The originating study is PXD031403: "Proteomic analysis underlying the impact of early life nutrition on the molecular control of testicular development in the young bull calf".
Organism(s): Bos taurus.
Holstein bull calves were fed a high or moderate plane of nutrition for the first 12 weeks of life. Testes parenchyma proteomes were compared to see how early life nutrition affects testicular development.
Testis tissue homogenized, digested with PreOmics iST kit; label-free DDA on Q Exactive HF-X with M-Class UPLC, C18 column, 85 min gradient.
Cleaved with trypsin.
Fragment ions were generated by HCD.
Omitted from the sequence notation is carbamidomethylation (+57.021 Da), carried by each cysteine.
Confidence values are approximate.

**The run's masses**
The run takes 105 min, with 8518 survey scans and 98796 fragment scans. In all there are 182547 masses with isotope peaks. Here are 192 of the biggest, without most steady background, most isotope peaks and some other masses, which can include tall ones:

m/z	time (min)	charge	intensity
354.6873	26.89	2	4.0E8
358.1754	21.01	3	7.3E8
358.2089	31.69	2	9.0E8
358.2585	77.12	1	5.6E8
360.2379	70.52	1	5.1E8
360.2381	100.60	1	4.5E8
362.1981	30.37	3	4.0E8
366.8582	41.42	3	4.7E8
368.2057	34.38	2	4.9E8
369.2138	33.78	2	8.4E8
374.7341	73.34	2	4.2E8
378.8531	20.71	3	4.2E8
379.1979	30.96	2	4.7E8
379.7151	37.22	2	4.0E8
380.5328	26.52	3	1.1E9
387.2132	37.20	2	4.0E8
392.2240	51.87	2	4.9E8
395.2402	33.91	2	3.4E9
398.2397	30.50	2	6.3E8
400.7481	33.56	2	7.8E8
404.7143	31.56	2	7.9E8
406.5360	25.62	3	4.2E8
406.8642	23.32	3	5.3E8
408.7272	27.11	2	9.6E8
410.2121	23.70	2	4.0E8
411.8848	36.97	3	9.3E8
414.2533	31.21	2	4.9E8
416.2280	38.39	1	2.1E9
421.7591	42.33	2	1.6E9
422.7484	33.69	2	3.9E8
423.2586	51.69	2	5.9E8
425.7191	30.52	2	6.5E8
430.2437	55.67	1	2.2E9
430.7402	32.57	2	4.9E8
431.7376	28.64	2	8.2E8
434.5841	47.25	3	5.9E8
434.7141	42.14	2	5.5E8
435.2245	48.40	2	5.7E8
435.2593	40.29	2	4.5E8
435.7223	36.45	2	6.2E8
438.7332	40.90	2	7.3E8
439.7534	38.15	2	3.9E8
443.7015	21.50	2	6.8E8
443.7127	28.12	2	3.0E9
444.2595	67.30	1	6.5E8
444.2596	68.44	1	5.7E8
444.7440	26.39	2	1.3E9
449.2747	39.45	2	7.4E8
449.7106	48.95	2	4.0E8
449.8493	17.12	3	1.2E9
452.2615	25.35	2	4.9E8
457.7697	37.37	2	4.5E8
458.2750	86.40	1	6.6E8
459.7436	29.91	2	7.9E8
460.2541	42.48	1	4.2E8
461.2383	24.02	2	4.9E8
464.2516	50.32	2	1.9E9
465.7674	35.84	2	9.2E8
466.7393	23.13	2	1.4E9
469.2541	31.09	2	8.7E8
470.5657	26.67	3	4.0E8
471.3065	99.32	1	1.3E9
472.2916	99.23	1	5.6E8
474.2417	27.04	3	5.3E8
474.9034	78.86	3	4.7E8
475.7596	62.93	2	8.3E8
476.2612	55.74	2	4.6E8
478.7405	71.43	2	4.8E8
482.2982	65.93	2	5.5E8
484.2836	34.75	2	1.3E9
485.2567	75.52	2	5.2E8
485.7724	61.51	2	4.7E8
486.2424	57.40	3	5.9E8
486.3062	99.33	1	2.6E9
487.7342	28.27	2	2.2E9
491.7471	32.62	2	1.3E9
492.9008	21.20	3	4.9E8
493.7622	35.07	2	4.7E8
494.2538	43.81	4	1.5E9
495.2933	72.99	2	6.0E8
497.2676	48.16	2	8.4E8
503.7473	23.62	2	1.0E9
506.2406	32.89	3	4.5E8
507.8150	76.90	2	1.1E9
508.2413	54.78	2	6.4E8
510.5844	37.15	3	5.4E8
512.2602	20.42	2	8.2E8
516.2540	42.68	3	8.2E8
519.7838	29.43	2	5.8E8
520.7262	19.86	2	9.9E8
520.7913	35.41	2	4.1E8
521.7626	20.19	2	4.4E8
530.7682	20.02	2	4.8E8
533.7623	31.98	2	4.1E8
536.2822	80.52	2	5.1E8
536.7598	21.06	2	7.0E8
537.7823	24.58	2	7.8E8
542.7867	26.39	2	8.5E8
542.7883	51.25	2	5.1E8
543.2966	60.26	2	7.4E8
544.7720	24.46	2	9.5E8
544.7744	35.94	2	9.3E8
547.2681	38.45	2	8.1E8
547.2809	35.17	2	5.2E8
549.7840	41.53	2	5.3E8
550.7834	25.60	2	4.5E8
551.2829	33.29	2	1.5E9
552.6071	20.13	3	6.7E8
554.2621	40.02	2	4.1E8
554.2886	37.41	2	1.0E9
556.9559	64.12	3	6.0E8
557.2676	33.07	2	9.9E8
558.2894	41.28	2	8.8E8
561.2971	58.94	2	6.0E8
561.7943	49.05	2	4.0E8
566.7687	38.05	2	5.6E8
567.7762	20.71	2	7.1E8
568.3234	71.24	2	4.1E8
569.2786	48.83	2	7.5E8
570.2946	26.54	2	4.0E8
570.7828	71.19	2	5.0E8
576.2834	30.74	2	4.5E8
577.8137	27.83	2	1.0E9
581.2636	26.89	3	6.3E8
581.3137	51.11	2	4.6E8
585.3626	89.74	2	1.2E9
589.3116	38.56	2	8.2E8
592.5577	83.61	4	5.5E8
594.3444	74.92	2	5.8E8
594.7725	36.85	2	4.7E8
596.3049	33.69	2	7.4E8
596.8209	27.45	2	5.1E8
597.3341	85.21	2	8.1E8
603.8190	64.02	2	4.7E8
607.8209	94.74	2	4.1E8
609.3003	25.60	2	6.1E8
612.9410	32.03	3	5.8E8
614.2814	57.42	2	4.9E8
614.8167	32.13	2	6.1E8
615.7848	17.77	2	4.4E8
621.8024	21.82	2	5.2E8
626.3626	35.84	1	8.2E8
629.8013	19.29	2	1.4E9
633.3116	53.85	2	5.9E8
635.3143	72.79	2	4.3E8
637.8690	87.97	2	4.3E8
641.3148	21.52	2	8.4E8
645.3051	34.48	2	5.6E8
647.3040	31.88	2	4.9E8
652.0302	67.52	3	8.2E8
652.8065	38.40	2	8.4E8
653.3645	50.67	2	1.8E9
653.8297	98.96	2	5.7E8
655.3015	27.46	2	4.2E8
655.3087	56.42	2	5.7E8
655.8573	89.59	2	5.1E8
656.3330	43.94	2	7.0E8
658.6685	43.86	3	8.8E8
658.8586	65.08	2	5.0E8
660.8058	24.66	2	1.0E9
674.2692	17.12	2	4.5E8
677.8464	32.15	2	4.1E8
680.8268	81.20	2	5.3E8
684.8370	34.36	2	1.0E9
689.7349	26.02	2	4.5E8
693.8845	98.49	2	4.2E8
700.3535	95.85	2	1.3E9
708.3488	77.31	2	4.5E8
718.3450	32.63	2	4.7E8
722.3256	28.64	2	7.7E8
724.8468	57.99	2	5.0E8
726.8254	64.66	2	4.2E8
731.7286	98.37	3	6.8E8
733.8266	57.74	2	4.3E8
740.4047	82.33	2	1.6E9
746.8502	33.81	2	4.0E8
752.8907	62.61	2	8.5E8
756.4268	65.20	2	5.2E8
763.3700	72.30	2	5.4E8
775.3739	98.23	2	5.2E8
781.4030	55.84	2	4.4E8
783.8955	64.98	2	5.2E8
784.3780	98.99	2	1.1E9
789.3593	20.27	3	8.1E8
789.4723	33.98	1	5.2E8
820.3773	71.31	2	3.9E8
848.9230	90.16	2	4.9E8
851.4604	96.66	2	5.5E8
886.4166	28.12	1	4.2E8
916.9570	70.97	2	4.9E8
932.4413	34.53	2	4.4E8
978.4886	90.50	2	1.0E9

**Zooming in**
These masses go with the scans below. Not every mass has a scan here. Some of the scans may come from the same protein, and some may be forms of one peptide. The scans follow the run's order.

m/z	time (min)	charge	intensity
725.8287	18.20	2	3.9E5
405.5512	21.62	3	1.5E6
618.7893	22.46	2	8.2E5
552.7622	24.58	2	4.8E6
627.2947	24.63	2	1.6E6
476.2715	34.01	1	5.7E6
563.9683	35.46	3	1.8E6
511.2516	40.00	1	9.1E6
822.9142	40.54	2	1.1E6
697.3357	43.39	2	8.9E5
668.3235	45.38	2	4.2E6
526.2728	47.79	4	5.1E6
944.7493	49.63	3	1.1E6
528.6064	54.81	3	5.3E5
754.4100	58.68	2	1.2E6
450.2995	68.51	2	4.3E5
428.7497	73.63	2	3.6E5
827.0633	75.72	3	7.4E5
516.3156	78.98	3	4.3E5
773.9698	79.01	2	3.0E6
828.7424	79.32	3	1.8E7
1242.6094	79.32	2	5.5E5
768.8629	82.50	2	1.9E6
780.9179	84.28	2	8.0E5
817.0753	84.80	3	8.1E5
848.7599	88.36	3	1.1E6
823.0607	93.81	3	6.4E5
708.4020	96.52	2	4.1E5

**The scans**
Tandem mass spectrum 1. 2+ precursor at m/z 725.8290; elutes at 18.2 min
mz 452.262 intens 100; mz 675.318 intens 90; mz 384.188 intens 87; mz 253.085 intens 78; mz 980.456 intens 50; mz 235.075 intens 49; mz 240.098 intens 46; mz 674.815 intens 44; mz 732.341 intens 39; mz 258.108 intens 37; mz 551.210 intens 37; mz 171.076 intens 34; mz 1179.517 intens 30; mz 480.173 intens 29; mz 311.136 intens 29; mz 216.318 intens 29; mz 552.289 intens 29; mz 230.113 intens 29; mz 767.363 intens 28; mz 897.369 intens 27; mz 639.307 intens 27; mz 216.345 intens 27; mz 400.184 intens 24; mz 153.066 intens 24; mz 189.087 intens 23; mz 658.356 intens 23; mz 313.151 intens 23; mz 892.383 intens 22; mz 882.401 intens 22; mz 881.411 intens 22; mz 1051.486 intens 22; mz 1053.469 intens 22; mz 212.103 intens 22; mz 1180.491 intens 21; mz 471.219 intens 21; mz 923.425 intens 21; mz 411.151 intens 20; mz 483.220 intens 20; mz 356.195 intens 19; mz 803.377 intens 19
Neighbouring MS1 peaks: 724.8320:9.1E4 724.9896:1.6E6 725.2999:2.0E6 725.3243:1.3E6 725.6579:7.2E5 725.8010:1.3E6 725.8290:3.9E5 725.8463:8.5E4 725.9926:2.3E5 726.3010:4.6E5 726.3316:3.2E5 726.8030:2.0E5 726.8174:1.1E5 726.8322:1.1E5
Peptide matches:
- LSTEQCQAQEEK [0.60]
Protein: Ribosomal protein S6 kinase C1 (RPS6KC1, A0A3Q1LWG3), if the peptide is right
Peak assignments: 732.341 (y6+); 892.383 (y7+)

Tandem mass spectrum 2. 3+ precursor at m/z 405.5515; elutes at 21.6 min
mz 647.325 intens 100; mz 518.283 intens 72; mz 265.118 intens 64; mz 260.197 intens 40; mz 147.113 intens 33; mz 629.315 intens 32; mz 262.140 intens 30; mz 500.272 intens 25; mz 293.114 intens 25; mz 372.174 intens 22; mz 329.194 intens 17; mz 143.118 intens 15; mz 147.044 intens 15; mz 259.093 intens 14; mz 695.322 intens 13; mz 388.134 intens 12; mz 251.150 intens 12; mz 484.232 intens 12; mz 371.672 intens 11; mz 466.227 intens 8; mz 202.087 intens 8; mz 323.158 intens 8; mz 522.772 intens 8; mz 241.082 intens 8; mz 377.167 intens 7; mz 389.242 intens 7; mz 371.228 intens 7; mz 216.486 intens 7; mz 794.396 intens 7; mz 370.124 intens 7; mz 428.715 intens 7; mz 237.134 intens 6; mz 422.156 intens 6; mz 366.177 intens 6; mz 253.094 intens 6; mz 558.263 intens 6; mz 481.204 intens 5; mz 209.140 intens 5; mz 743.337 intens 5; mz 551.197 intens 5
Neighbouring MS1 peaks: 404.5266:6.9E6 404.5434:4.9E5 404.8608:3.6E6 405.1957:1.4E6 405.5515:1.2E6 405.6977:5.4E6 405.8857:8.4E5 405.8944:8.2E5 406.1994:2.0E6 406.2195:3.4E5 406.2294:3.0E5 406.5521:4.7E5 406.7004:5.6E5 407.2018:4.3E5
Peptide matches:
- AVLHVHGGN(+0.98)GPR [0.85]
Protein: Basement membrane-specific heparan sulfate proteoglycan core protein (HSPG2, A0AAA9TDR0)
Peak assignments: 143.118 (a2+); 329.194 (y3+); 466.227 (y9++); 522.772 (y10++); 558.263 (y6+); 695.322 (y7+); 794.396 (y8+)

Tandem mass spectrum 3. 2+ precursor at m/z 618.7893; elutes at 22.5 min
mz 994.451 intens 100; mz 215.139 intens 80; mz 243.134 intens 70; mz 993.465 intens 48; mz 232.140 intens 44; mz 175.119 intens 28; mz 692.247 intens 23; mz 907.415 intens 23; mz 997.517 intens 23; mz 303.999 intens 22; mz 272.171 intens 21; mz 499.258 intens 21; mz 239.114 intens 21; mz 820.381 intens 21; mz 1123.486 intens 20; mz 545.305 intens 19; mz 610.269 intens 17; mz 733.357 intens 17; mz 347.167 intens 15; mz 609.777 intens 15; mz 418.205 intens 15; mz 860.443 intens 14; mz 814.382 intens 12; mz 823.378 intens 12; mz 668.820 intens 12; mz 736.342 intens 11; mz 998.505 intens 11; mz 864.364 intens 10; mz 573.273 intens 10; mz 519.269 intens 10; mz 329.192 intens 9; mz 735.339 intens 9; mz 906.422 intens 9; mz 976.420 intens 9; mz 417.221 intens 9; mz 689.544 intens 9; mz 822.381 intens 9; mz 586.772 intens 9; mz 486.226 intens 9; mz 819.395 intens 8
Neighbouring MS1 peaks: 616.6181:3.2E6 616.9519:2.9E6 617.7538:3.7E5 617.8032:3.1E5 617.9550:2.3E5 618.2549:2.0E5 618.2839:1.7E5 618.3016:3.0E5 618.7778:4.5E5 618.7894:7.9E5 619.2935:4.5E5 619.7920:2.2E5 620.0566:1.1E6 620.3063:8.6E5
Peptide matches:
- IESSSDSLAN(+0.98)GR [0.99]
Protein: Basement membrane-specific heparan sulfate proteoglycan core protein (HSPG2, A0AAA9TDR0)
Peak assignments: 175.119 (y1+); 215.139 (a2+); 232.140 (y2+); 243.134 (b2+); 347.167 (y3+); 418.205 (y4+); 820.381 (y8+); 907.415 (y9+); 994.451 (y10+); 1123.486 (y11+)

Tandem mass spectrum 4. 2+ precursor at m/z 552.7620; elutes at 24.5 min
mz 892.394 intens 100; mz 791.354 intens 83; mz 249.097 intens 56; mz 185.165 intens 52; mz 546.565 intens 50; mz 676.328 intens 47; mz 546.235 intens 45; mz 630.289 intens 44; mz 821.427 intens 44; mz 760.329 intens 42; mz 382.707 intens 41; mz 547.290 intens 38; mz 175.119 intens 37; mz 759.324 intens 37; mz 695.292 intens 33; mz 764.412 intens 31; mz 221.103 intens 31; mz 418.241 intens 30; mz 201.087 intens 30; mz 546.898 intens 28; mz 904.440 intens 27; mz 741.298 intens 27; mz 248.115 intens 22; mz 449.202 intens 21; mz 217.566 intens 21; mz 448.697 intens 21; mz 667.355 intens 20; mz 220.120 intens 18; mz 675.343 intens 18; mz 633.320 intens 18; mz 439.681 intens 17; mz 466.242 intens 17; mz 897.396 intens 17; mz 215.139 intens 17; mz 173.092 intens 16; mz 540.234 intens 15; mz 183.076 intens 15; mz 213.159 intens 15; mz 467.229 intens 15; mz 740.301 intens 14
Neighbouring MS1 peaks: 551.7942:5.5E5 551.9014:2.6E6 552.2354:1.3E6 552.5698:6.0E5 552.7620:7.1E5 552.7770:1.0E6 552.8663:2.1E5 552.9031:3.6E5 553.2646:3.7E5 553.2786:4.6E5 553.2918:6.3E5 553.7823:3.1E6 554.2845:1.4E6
Peptide matches:
- EALDEETAAR [0.99]
Protein: Rab GTPase-binding effector protein 2 (RABEP2, A4FUG8)
Peak assignments: 173.092 (a2+); 175.119 (y1+); 183.076 (b2-H2O+); 201.087 (b2+); 418.241 (y4+); 540.234 (b5-H2O+); 676.328 (y6+); 791.354 (y7+); 904.440 (y8+)

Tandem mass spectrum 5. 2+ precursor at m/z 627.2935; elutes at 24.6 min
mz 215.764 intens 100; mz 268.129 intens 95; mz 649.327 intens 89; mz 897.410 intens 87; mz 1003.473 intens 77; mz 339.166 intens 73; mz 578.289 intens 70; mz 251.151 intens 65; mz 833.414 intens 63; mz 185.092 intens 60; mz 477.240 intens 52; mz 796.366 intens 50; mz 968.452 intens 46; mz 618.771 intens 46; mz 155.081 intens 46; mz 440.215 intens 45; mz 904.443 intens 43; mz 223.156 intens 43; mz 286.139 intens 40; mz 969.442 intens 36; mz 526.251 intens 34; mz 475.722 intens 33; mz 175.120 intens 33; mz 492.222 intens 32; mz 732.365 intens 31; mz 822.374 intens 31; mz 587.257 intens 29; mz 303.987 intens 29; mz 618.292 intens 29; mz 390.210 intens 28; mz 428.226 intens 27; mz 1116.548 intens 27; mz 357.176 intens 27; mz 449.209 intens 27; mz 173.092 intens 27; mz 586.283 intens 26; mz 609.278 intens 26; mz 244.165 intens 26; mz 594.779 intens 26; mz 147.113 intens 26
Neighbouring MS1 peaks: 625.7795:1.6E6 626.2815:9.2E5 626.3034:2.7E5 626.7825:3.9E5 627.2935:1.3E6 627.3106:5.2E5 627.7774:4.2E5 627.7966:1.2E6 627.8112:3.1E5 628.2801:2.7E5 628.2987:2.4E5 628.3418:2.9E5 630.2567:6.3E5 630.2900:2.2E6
Peptide matches:
- (+42.01)-AATATM(+15.99)ATSGSAR [0.99]
Protein: Eukaryotic initiation factor 4A-III (EIF4A3, Q2NL22)
Peak assignments: 155.081 (internal AT-H2O); 173.092 (internal AT); 175.120 (y1+); 185.092 (b2+); 268.129 (b3-H2O+); 286.139 (b3+); 339.166 (b4-H2O+); 357.176 (b4+); 390.210 (y4+); 440.215 (b5-H2O+); 449.209 (y9++); 475.722 (y10-H2O++); 477.240 (y5+); 526.251 (y11-H2O++); 578.289 (y6+); 618.292 (precursor-H2O++); 649.327 (y7+); 732.365 (y8-CH4SO+); 796.366 (y8+); 833.414 (y9-CH4SO+); 897.410 (y9+); 904.443 (y10-CH4SO+); 968.452 (y10+)

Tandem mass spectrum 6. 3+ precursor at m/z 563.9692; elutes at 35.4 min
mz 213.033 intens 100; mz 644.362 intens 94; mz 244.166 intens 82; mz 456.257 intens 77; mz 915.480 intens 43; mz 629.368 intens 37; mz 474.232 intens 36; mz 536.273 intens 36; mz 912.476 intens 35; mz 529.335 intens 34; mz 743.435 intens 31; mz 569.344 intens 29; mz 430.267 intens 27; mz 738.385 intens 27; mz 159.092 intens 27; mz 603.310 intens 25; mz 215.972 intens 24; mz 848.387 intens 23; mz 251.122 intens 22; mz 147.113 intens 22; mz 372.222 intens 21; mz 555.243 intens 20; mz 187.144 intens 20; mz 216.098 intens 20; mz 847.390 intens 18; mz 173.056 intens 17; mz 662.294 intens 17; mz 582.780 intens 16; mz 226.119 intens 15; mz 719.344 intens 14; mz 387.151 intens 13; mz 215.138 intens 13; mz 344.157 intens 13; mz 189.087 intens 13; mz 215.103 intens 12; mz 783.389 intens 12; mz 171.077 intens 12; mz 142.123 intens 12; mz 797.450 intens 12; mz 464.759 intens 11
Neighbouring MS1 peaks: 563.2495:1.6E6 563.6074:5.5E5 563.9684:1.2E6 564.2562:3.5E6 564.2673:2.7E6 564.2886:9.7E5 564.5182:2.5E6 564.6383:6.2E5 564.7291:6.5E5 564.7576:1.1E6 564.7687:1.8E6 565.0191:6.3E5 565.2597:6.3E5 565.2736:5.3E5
Peptide matches:
- LTPQHDQIQPQSLGK [0.60]
Protein: 5'-(N(7)-methylguanosine 5'-triphospho)-[mRNA] hydrolase (DCP1A, A7MAZ9), if the peptide is right
Peak assignments: 147.113 (y1+); 187.144 (a2+); 215.138 (b2+); 629.368 (y6+); 738.385 (y13++); 915.480 (b8-H2O+)
Apparently also in the isolation window: SQDDIIPPSR, charge 2, m/z 564.29; its peaks: 216.098 (b2+); 456.257 (y4+); 569.344 (y5+); 797.450 (y7+); 912.476 (y8+)

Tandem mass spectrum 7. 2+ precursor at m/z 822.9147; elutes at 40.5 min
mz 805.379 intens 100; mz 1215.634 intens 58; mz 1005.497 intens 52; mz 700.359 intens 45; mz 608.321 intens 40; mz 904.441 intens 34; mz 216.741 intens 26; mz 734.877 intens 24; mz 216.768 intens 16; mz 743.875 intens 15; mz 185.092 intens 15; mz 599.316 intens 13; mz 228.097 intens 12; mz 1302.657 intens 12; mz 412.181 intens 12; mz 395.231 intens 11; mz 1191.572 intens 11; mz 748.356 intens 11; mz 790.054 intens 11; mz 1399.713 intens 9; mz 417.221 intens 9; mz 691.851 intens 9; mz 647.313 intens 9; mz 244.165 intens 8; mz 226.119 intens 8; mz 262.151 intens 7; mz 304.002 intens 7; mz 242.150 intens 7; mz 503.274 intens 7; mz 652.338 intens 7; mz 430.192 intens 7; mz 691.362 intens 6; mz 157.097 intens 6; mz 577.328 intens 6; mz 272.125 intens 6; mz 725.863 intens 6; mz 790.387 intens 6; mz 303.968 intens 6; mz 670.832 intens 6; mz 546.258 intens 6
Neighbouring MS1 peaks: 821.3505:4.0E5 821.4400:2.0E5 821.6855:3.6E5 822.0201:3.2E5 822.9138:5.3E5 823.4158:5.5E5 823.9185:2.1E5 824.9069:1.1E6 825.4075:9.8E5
Peptide matches:
- ASSPSPLTVGTTENQR [0.99]
Protein: 5'-(N(7)-methylguanosine 5'-triphospho)-[mRNA] hydrolase (DCP1A, A7MAZ9)
Peak assignments: 157.097 (internal VG); 185.092 (internal SP); 228.097 (b3-H2O+); 272.125 (internal SSP); 395.231 (internal PSPL); 412.181 (b5-H2O+); 417.221 (y3+); 430.192 (b5+); 546.258 (y4+); 599.316 (y11-H2O++); 608.321 (y11++); 647.313 (y5+); 691.362 (y13-H2O++); 691.851 (y13-NH3++); 700.359 (y13++); 734.877 (y14-H2O++); 743.875 (y14++); 748.356 (y6+); 805.379 (y7+); 904.441 (y8+); 1005.497 (y9+); 1215.634 (y11+); 1302.657 (y12+); 1399.713 (y13+)

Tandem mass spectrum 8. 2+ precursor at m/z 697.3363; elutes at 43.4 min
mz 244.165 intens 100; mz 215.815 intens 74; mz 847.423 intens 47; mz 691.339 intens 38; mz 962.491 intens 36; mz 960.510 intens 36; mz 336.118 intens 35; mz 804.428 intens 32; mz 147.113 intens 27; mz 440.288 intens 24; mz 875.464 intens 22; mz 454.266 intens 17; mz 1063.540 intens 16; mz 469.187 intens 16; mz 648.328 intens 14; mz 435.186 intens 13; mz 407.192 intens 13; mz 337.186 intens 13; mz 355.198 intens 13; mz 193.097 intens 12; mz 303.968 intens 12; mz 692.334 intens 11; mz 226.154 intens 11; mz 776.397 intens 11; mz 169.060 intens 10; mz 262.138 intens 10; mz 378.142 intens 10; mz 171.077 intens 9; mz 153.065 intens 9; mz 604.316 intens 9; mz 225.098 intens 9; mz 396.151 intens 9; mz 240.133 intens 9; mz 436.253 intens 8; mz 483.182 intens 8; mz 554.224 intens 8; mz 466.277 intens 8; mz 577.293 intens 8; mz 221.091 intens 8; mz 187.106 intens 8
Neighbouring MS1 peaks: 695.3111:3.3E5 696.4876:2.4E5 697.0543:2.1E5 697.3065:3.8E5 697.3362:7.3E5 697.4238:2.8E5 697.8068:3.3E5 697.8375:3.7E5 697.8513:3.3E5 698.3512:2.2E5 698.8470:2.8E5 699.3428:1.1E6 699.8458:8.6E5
Peptide matches:
- EGGSTSALSCSLPK [0.99]
Protein: Zinc finger FYVE domain-containing protein 16 (ZFYVE16, E1BEG4)
Peak assignments: 147.113 (y1+); 169.060 (b2-H2O+); 226.154 (y2-H2O+); 244.165 (y2+); 604.316 (y5+); 691.339 (y6+); 804.428 (y7+); 875.464 (y8+); 962.491 (y9+); 1063.540 (y10+)
Apparently also in the isolation window: GYDVIAQAQSGTGK, charge 2, m/z 697.85; its peaks: 221.091 (b2+); 336.118 (b3+); 435.186 (b4+); 577.293 (y6+); 648.328 (y7+); 847.423 (y9+); 960.510 (y10+)

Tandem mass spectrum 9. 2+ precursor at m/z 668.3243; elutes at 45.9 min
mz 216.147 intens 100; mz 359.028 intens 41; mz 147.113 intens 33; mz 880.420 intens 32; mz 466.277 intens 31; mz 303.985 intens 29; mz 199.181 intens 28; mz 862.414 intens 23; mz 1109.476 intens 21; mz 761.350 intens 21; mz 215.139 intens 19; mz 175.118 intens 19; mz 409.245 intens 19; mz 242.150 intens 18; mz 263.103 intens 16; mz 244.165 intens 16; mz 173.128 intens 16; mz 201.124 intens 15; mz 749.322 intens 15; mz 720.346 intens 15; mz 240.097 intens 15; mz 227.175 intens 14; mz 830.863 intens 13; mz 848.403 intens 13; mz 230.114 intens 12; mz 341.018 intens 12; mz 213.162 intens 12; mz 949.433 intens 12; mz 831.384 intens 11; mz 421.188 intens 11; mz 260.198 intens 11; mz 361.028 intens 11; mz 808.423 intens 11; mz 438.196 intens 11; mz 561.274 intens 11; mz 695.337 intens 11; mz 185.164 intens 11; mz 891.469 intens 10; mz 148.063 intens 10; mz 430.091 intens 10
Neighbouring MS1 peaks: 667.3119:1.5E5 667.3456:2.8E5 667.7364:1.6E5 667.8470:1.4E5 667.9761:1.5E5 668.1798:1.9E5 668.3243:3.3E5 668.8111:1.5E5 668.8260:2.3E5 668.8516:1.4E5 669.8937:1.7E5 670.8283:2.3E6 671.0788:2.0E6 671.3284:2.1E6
Peptide matches:
- LLCSIDNVCNK [0.99]
Protein: Zinc finger FYVE domain-containing protein 16 (ZFYVE16, E1BEG4)
Peak assignments: 147.113 (y1+); 199.181 (a2+); 227.175 (b2+); 421.188 (y3+); 749.322 (y6+); 862.414 (y7+); 949.433 (y8+); 1109.476 (y9+)

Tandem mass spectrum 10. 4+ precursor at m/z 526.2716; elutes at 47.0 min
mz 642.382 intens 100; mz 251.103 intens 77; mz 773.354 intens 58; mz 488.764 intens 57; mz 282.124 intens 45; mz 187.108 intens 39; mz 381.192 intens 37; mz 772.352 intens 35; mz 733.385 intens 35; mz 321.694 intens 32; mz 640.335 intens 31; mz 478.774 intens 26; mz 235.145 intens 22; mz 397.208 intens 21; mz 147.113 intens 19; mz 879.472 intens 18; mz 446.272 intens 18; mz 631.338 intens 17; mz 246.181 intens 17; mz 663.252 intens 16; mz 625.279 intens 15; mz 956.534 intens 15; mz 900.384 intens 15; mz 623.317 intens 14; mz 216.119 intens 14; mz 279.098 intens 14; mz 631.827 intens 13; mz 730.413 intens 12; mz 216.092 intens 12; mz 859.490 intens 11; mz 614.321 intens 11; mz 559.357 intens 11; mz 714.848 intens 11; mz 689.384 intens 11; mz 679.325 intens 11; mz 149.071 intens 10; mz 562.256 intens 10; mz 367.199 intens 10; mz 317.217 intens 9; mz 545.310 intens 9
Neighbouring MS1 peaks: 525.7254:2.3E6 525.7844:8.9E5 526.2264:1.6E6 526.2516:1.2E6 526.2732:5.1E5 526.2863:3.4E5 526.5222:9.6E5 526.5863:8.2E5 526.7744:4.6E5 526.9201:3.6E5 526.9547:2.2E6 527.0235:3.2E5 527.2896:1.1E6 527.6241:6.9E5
Peptide matches:
- AGNREENEILPPDHLNGVK [0.90]
Protein: 45 kDa calcium-binding protein (SDF4, Q3ZBZ1)
Peak assignments: 147.113 (y1+); 246.181 (y2+); 488.764 (y9++); 545.310 (y10++); 879.472 (y8+); 900.384 (b8+)

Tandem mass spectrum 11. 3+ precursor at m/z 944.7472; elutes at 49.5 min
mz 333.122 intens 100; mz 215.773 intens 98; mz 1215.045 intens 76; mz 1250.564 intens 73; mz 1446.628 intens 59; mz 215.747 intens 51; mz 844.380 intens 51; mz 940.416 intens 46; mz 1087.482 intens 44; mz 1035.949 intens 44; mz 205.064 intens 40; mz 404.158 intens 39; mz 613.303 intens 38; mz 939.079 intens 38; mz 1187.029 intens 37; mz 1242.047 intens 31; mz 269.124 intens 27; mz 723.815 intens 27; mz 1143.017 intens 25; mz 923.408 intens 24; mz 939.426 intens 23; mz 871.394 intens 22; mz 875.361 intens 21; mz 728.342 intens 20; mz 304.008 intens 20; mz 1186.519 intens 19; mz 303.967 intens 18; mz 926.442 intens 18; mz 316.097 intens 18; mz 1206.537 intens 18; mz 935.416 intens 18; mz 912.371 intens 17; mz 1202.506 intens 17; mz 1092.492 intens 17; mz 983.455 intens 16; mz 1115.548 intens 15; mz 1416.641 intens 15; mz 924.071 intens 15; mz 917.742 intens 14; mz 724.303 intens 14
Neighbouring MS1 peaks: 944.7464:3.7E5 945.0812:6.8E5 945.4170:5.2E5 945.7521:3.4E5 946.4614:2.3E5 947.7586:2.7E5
Peptide matches:
- M(+15.99)GQAGSTISNSHAQPFDFPDDHQNSK [0.99]
Protein: Gap junction alpha-1 protein (GJA1, P18246)
Peak assignments: 205.064 (b2+); 269.124 (b3-CH4SO+); 316.097 (b3-NH3+); 333.122 (b3+); 404.158 (b4+); 613.303 (y5+); 723.815 (y12++); 728.342 (y6+); 935.416 (y16++); 939.079 (precursor-NH3+++); 940.416 (y8+); 1035.949 (y18++); 1087.482 (y9+); 1092.492 (y19++); 1143.017 (y20++); 1186.519 (y21++); 1187.029 (y21++ iso1); 1202.506 (y10+); 1206.537 (y22-NH3++); 1215.045 (y22++); 1242.047 (y23-NH3++); 1250.564 (y23++); 1446.628 (y12+)

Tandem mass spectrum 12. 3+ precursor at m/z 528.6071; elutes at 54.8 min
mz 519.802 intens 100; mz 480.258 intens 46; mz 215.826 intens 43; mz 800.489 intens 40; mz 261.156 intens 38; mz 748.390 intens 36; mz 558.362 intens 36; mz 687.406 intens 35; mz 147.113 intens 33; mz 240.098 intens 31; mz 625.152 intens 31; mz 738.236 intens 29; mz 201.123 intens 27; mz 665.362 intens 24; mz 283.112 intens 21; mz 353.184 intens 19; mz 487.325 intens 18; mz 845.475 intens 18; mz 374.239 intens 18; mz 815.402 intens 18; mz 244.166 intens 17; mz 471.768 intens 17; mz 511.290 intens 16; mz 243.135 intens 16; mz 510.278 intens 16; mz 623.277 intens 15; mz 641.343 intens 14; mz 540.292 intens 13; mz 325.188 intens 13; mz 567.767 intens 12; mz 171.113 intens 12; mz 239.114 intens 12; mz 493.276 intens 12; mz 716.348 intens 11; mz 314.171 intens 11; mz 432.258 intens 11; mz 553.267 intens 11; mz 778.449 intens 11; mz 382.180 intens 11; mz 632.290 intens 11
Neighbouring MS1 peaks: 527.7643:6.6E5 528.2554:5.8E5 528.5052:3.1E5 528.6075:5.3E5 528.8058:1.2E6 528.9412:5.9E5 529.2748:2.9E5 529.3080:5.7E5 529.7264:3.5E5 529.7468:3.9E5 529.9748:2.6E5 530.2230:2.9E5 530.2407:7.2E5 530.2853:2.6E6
Peptide matches:
- TPTDLLQSSTLDRH [0.60]
Protein: CCR4-NOT transcription complex subunit 4 (CNOT4, A0A3Q1N546), if the peptide is right
Peak assignments: 171.113 (a2+); 540.292 (y4+); 641.343 (b6+); 815.402 (y7+)
Apparently also in the isolation window: QQLEALLNK, charge 2, m/z 528.81; its peaks: 147.113 (y1+); 261.156 (y2+); 374.239 (y3+); 487.325 (y4+); 558.362 (y5+); 687.406 (y6+); 800.489 (y7+)

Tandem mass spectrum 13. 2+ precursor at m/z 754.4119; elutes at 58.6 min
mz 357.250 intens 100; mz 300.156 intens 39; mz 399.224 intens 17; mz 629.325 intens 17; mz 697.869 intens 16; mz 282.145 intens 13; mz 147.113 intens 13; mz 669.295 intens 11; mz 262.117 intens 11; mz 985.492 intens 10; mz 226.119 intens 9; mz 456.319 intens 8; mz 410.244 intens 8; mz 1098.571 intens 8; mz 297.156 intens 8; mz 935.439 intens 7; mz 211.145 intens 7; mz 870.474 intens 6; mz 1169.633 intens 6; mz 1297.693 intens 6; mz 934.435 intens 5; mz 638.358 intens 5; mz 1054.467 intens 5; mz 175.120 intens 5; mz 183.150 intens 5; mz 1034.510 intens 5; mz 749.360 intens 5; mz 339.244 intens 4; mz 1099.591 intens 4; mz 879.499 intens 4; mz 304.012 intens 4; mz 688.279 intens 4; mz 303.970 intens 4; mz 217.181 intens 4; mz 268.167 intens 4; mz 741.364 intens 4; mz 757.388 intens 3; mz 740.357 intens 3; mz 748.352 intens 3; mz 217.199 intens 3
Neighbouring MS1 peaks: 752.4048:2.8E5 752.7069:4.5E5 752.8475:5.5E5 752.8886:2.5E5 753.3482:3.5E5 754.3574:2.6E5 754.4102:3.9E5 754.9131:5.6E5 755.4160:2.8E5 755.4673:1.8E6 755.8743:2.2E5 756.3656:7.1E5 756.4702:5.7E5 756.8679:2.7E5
Peptide matches:
- LPGAALDIQPQEGAK [0.99]
Protein: Rab GTPase-binding effector protein 2 (RABEP2, A4FUG8)
Peak assignments: 147.113 (y1+); 183.150 (a2+); 211.145 (b2+); 226.119 (internal PGA); 268.167 (b3+); 297.156 (internal PGAA); 300.156 (internal ALD); 410.244 (b5+); 629.325 (y6+); 638.358 (b7+); 697.869 (y14++); 740.357 (y7-NH3+); 757.388 (y7+); 870.474 (y8+); 879.499 (b9+); 985.492 (y9+); 1098.571 (y10+); 1169.633 (y11+); 1297.693 (y13+)

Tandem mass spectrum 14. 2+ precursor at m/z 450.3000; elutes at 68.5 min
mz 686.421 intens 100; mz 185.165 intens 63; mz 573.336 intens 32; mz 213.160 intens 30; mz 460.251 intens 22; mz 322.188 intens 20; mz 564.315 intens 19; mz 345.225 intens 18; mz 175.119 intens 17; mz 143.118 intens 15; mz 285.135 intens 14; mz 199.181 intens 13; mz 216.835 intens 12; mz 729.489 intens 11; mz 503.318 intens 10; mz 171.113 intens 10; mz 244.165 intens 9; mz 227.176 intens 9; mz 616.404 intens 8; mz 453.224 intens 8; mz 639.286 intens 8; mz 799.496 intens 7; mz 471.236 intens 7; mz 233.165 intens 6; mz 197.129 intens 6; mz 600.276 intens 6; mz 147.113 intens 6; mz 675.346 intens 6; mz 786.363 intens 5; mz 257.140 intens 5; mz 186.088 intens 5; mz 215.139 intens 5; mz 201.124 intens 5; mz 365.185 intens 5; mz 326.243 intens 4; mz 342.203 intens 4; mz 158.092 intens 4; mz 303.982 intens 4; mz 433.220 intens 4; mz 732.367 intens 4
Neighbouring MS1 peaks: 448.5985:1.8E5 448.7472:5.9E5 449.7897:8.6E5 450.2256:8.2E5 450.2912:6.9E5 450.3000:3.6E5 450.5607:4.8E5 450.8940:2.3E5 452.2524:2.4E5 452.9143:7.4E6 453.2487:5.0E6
Peptide matches:
- AVLLALATK [0.90]
Protein: Proteasome assembly chaperone 3 (PSMG3, Q2NKS3)
Peak assignments: 143.118 (a2+); 147.113 (y1+); 171.113 (b2+); 503.318 (y5+); 616.404 (y6+); 729.489 (y7+)

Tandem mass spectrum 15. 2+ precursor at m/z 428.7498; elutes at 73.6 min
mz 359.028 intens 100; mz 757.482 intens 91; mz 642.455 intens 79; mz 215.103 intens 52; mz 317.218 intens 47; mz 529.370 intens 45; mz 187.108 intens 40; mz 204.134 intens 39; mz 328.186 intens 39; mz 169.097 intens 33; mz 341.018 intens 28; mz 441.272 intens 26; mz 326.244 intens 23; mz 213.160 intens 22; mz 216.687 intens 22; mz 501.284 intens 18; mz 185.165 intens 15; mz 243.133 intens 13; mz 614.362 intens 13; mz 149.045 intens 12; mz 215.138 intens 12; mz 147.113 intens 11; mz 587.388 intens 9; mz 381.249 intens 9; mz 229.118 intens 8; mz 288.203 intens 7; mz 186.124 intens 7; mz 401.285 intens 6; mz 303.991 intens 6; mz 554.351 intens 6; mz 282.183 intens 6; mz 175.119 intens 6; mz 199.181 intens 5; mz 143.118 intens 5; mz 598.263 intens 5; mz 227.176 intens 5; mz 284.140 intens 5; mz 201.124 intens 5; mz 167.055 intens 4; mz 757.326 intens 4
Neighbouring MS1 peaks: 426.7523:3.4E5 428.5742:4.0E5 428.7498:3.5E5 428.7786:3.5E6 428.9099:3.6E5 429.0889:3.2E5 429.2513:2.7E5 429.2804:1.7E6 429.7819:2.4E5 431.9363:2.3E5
Peptide matches:
- LEIPWAK [0.90]
Protein: Zinc finger FYVE domain-containing protein 16 (ZFYVE16, E1BEG4)
Peak assignments: 147.113 (y1+); 201.124 (y2-NH3+); 215.138 (a2+); 243.133 (b2+); 501.284 (y4+); 614.362 (y5+)

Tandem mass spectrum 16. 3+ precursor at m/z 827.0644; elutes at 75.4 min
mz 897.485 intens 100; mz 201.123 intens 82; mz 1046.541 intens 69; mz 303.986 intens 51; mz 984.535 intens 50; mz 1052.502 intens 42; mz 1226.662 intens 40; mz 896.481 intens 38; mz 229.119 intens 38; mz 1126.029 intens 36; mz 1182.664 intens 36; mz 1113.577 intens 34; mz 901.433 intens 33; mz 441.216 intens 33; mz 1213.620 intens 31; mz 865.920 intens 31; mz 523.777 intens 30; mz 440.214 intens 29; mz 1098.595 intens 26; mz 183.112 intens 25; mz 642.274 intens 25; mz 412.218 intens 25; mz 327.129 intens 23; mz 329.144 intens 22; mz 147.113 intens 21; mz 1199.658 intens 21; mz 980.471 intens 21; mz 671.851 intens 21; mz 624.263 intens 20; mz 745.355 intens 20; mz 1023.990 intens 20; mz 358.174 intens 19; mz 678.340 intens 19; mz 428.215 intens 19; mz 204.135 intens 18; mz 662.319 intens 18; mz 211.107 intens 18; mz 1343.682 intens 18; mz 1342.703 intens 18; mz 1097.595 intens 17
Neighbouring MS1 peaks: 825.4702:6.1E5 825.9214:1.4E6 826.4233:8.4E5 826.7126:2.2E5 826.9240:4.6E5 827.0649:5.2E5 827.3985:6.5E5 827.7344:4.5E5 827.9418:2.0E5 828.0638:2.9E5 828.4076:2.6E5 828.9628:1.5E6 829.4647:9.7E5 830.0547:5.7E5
Peptide matches:
- ISNQSEPVADFNMPSALTQQSSK [0.60]
Protein: Zinc finger FYVE domain-containing protein 16 (ZFYVE16, E1BEG4), if the peptide is right
Peak assignments: 147.113 (y1+); 183.112 (b2-H2O+); 201.123 (b2+); 358.174 (internal TQQ); 523.777 (y10++); 642.274 (b6-NH3+); 678.340 (y6+); 1046.541 (y10+)

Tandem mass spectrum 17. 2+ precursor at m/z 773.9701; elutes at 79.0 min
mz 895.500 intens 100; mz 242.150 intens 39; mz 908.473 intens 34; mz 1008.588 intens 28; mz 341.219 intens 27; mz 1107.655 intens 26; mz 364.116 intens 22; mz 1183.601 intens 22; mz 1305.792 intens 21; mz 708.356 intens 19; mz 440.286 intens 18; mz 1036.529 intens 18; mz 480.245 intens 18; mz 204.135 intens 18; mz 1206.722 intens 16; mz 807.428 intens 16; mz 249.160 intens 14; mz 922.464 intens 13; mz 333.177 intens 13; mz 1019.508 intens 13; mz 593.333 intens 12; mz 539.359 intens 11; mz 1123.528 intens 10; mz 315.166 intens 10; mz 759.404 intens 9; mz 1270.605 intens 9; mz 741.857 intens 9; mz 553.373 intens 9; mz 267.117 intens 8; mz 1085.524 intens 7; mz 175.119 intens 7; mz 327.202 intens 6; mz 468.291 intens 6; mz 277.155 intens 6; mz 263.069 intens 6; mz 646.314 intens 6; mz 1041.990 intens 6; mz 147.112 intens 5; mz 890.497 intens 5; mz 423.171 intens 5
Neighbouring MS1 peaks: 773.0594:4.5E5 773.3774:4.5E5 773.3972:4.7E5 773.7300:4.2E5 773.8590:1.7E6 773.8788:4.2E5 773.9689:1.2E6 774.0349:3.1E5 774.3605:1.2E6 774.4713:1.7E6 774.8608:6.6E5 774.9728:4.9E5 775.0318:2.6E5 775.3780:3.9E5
Peptide matches:
- IQVVVLPGATTPPVR [0.99]
Protein: Basement membrane-specific heparan sulfate proteoglycan core protein (HSPG2, A0AAA9TDR0)
Peak assignments: 175.119 (y1+); 242.150 (b2+); 327.202 (internal QVV); 341.219 (b3+); 440.286 (b4+); 468.291 (y4+); 539.359 (b5+); 895.500 (y9+); 1008.588 (y10+); 1107.655 (y11+); 1206.722 (y12+); 1305.792 (y13+)
Apparently also in the isolation window: TDM(+15.99)FQTVDLFEGK, charge 2, m/z 773.86; its peaks: 147.112 (y1+); 204.135 (y2+); 333.177 (y3+); 364.116 (b3+); 480.245 (y4+); 593.333 (y5+); 708.356 (y6+); 807.428 (y7+); 908.473 (y8+); 1036.529 (y9+); 1183.601 (y10+)

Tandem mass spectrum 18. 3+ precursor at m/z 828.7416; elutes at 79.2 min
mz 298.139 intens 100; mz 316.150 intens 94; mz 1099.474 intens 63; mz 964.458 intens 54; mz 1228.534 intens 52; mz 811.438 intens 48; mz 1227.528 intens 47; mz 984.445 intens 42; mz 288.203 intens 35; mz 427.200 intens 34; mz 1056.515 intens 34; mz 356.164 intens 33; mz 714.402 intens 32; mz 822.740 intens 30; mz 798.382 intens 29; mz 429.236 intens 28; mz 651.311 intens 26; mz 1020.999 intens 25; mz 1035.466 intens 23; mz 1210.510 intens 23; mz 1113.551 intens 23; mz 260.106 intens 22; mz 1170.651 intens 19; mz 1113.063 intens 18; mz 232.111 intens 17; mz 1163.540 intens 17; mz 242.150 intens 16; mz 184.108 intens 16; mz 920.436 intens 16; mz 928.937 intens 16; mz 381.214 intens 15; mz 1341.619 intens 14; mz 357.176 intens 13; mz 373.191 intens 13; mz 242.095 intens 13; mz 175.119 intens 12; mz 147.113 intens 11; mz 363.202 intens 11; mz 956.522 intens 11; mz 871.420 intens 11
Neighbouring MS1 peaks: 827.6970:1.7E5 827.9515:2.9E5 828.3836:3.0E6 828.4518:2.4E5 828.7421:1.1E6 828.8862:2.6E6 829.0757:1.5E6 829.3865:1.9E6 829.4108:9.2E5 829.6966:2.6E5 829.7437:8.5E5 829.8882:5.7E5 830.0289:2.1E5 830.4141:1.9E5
Peptide matches:
- QMIAIADENQNHYLEPEEVLK [0.90]
Protein: 45 kDa calcium-binding protein (SDF4, Q3ZBZ1)
Peak assignments: 147.113 (y1+); 232.111 (a2+); 242.095 (b2-H2O+); 260.106 (b2+); 356.164 (b3-NH3+); 373.191 (b3+); 427.200 (b4-NH3+); 714.402 (y6+); 798.382 (y13-NH3++); 822.740 (precursor-H2O+++); 871.420 (y14++); 928.937 (y15++); 956.522 (y8+); 964.458 (y16++); 1020.999 (y17++); 1056.515 (y18++); 1113.063 (y19++)
Apparently also in the isolation window: DSLLQDGEFTM(+15.99)DLR, charge 2, m/z 828.38; its peaks: 175.119 (y1+); 288.203 (y2+); 316.150 (b3+); 429.236 (b4+); 651.311 (y5+); 984.445 (y8+); 1099.474 (y9+); 1227.528 (y10+)

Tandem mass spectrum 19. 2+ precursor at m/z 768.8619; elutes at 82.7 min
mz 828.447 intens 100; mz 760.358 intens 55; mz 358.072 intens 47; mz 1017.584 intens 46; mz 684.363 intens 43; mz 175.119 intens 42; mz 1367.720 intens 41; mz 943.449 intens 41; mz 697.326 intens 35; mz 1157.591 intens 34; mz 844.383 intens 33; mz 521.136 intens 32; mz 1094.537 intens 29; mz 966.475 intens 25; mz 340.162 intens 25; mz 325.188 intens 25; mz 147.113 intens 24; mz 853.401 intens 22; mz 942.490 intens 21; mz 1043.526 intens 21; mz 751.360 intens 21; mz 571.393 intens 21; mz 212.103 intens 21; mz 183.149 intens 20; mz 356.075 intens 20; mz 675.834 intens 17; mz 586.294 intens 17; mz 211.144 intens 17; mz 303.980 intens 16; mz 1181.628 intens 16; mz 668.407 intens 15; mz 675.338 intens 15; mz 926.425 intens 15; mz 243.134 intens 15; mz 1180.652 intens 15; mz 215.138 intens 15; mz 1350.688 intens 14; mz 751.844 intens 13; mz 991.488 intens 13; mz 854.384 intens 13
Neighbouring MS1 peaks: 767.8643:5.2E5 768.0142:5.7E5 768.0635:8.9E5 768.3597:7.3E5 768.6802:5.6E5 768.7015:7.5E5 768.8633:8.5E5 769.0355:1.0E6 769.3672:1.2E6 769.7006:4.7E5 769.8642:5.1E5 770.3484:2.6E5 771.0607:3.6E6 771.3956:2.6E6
Peptide matches: no confident match

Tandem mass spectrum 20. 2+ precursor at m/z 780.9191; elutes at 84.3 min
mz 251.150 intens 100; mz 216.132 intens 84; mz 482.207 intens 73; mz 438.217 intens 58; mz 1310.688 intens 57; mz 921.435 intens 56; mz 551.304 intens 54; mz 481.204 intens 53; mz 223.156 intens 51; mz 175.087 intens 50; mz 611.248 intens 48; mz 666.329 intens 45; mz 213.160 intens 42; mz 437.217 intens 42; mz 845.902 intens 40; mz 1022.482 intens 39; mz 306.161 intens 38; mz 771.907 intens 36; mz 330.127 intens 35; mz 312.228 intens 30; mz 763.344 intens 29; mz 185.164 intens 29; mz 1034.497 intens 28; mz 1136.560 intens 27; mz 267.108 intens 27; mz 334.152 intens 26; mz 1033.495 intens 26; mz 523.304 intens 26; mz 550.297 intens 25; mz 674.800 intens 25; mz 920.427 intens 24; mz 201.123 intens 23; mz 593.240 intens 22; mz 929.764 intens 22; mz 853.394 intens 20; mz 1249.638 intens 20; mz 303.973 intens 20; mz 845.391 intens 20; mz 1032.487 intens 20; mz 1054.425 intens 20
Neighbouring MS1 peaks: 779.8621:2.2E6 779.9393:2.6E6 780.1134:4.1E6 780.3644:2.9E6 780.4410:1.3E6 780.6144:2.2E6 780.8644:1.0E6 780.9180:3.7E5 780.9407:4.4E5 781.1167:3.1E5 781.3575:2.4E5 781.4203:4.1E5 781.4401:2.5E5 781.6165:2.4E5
Peptide matches:
- HLTVEELFGTSLSK [0.60]
Protein: 5'-(N(7)-methylguanosine 5'-triphospho)-[mRNA] hydrolase (DCP1A, A7MAZ9), if the peptide is right
Peak assignments: 216.132 (y2-H2O+); 223.156 (a2+); 251.150 (b2+); 771.907 (precursor-H2O++); 1310.688 (y12+)

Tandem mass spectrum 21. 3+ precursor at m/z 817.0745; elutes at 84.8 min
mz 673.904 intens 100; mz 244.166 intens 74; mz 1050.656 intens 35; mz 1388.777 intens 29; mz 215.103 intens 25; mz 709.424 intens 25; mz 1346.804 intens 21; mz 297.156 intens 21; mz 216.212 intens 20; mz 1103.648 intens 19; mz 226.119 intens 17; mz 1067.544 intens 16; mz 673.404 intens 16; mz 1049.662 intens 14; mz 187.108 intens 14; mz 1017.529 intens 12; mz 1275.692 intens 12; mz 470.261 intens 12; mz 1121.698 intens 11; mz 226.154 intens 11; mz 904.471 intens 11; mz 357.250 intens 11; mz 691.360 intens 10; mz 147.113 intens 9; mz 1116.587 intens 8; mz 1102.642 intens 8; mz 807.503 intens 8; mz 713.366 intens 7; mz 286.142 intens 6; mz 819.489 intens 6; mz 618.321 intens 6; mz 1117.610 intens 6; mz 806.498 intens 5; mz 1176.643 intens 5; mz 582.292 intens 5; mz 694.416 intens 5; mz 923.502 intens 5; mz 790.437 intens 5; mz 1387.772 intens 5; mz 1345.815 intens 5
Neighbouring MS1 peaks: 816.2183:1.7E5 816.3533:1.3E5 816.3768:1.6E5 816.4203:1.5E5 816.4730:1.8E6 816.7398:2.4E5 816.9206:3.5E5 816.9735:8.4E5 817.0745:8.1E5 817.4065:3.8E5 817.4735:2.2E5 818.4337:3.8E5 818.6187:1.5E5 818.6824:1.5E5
Peptide matches:
- LFHISDPLSGANEYNVNTDTLK picked at isotope +1 [0.90]
Protein: Ribosomal protein S6 kinase C1 (RPS6KC1, A0A3Q1LWG3)
Peak assignments: 147.113 (y1+); 691.360 (y6+); 713.366 (b6+); 790.437 (y7+); 904.471 (y8+); 923.502 (b8+); 1067.544 (b10+)

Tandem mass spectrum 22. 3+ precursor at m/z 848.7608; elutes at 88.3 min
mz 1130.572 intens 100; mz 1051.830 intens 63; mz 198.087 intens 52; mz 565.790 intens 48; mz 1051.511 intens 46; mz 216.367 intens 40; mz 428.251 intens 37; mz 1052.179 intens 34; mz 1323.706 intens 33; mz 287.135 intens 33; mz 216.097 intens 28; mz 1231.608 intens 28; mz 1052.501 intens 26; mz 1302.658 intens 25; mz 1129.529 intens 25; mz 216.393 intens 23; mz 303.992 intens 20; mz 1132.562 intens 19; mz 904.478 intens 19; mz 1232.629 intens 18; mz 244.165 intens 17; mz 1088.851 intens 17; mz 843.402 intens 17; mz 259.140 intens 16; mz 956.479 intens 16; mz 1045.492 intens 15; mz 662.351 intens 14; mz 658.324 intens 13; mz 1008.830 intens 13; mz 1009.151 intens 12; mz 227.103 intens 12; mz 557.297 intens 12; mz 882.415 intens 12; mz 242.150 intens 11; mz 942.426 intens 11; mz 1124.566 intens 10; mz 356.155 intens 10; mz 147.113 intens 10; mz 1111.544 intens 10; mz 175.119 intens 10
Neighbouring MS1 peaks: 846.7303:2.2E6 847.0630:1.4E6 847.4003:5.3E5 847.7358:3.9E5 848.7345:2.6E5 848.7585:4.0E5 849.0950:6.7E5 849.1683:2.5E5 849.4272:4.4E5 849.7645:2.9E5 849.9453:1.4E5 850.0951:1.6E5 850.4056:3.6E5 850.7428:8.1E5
Peptide matches: unassigned

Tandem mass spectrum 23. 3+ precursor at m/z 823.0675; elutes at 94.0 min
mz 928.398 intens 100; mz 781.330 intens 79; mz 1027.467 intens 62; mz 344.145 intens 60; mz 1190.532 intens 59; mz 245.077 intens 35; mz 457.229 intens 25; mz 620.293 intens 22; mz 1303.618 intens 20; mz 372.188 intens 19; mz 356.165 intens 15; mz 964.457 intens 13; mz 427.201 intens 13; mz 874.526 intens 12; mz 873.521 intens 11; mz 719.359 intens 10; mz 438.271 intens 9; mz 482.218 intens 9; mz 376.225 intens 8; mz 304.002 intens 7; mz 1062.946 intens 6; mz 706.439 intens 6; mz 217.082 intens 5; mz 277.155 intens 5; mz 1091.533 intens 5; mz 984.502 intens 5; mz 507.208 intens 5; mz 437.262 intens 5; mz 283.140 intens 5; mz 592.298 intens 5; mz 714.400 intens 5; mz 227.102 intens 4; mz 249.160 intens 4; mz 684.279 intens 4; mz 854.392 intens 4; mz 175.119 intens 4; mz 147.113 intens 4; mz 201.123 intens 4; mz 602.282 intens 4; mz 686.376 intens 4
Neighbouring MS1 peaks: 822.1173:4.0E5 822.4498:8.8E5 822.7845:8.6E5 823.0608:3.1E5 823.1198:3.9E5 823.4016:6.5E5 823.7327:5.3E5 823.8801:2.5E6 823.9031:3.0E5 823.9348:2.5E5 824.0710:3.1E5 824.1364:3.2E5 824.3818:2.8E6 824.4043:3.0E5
Relative to scan 18, the neutral mass is about 17.02 Da lighter. The peaks in common include that scan's y1+, y6+ and y16++. Shifted by that mass: that scan's b3+ to 356.165.
Peptide matches:
- (-17.03)-QMIAIADENQNHYLEPEEVLK [0.90]
Protein: 45 kDa calcium-binding protein (SDF4, Q3ZBZ1)
Peak assignments: 147.113 (y1+); 356.165 (b3+); 427.201 (b4+); 714.400 (y6+); 964.457 (y16++)

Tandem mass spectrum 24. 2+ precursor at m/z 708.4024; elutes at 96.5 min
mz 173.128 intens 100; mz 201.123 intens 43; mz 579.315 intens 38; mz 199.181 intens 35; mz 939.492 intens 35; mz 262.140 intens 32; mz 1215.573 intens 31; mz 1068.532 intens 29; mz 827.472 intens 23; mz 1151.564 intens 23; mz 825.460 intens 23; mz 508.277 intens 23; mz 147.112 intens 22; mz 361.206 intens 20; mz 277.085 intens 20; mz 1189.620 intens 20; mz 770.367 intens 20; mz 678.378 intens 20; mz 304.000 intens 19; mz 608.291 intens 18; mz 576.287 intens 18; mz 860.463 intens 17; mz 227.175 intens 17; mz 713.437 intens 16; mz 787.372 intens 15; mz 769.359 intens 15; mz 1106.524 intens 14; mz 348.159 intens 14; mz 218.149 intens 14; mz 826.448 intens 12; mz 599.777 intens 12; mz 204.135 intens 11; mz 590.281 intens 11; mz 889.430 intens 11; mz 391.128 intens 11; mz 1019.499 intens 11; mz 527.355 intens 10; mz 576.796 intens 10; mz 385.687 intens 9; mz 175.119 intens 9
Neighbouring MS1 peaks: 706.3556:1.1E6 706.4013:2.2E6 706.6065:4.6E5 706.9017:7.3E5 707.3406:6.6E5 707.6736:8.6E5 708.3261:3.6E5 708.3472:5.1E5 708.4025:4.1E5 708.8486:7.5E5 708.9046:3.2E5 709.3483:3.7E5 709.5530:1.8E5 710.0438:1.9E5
Peptide matches:
- ILTDIM(+15.99)WPVIAK [0.99]
Protein: Bifunctional coenzyme A synthase (COASY, E1BEL9)
Peak assignments: 147.112 (y1+); 199.181 (a2+); 201.123 (y2-NH3+); 218.149 (y2+); 227.175 (b2+); 527.355 (y5+); 713.437 (y6+); 860.463 (y7+); 1189.620 (y10+)
Apparently also in the isolation window: TVM(+15.99)ENFVAFVDK, charge 2, m/z 708.35; its peaks: 262.140 (y2+); 348.159 (b3+); 361.206 (y3+); 508.277 (y4+); 579.315 (y5+); 678.378 (y6+); 939.492 (y8+); 1068.532 (y9+); 1215.573 (y10+)

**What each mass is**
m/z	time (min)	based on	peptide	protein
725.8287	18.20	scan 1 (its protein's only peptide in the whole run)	LSTEQCQAQEEK (uncertain)	RPS6KC1, if the peptide is right (rests on one peptide)
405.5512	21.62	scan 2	AVLHVHGGN(+0.98)GPR	HSPG2
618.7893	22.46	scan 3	IESSSDSLAN(+0.98)GR	HSPG2
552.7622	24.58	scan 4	EALDEETAAR	RABEP2
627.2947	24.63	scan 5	(+42.01)-AATATM(+15.99)ATSGSAR	EIF4A3
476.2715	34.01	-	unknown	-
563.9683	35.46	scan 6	LTPQHDQIQPQSLGK (uncertain)	DCP1A, if the peptide is right
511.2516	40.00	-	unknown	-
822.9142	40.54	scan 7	ASSPSPLTVGTTENQR	DCP1A
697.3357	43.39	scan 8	EGGSTSALSCSLPK	ZFYVE16
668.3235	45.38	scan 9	LLCSIDNVCNK	ZFYVE16
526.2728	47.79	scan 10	AGNREENEILPPDHLNGVK	SDF4
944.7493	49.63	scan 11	M(+15.99)GQAGSTISNSHAQPFDFPDDHQNSK	GJA1
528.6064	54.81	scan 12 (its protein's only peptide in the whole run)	TPTDLLQSSTLDRH (uncertain)	CNOT4, if the peptide is right (rests on one peptide)
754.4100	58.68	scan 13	LPGAALDIQPQEGAK	RABEP2
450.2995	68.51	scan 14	AVLLALATK	PSMG3
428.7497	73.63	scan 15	LEIPWAK	ZFYVE16
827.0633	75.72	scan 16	ISNQSEPVADFNMPSALTQQSSK (uncertain)	ZFYVE16, if the peptide is right
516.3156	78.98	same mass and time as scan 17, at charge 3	IQVVVLPGATTPPVR	HSPG2
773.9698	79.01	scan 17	IQVVVLPGATTPPVR	HSPG2
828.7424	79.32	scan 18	QMIAIADENQNHYLEPEEVLK	SDF4
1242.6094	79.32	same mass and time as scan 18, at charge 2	QMIAIADENQNHYLEPEEVLK	SDF4
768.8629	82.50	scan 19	unknown	-
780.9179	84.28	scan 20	HLTVEELFGTSLSK (uncertain)	DCP1A, if the peptide is right
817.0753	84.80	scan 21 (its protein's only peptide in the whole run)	LFHISDPLSGANEYNVNTDTLK picked at isotope +1	RPS6KC1 (rests on one peptide)
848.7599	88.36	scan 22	unknown	-
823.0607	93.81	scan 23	(-17.03)-QMIAIADENQNHYLEPEEVLK	SDF4
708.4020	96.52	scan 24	ILTDIM(+15.99)WPVIAK	COASY

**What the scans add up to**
- Scans 2, 3 and 17: 3 peptides of Basement membrane-specific heparan sulfate proteoglycan core protein (HSPG2, A0AAA9TDR0). These scans cover residues 1948-1959, 2040-2054 and 2549-2560 of its 4401 residues.
- Scans 4 and 13: 2 peptides of Rab GTPase-binding effector protein 2 (RABEP2, A4FUG8). These scans cover residues 17-31 and 449-458 of its 585 residues.
- Scans 8, 9 and 15: 3 peptides of Zinc finger FYVE domain-containing protein 16 (ZFYVE16, E1BEG4). These scans cover residues 296-309, 1006-1016 and 1186-1192 of its 1546 residues. Scan 16 may belong here too.
- Scans 10, 18 and 23: 2 peptides of 45 kDa calcium-binding protein (SDF4, Q3ZBZ1). These scans cover residues 41-59 and 314-334 of its 355 residues.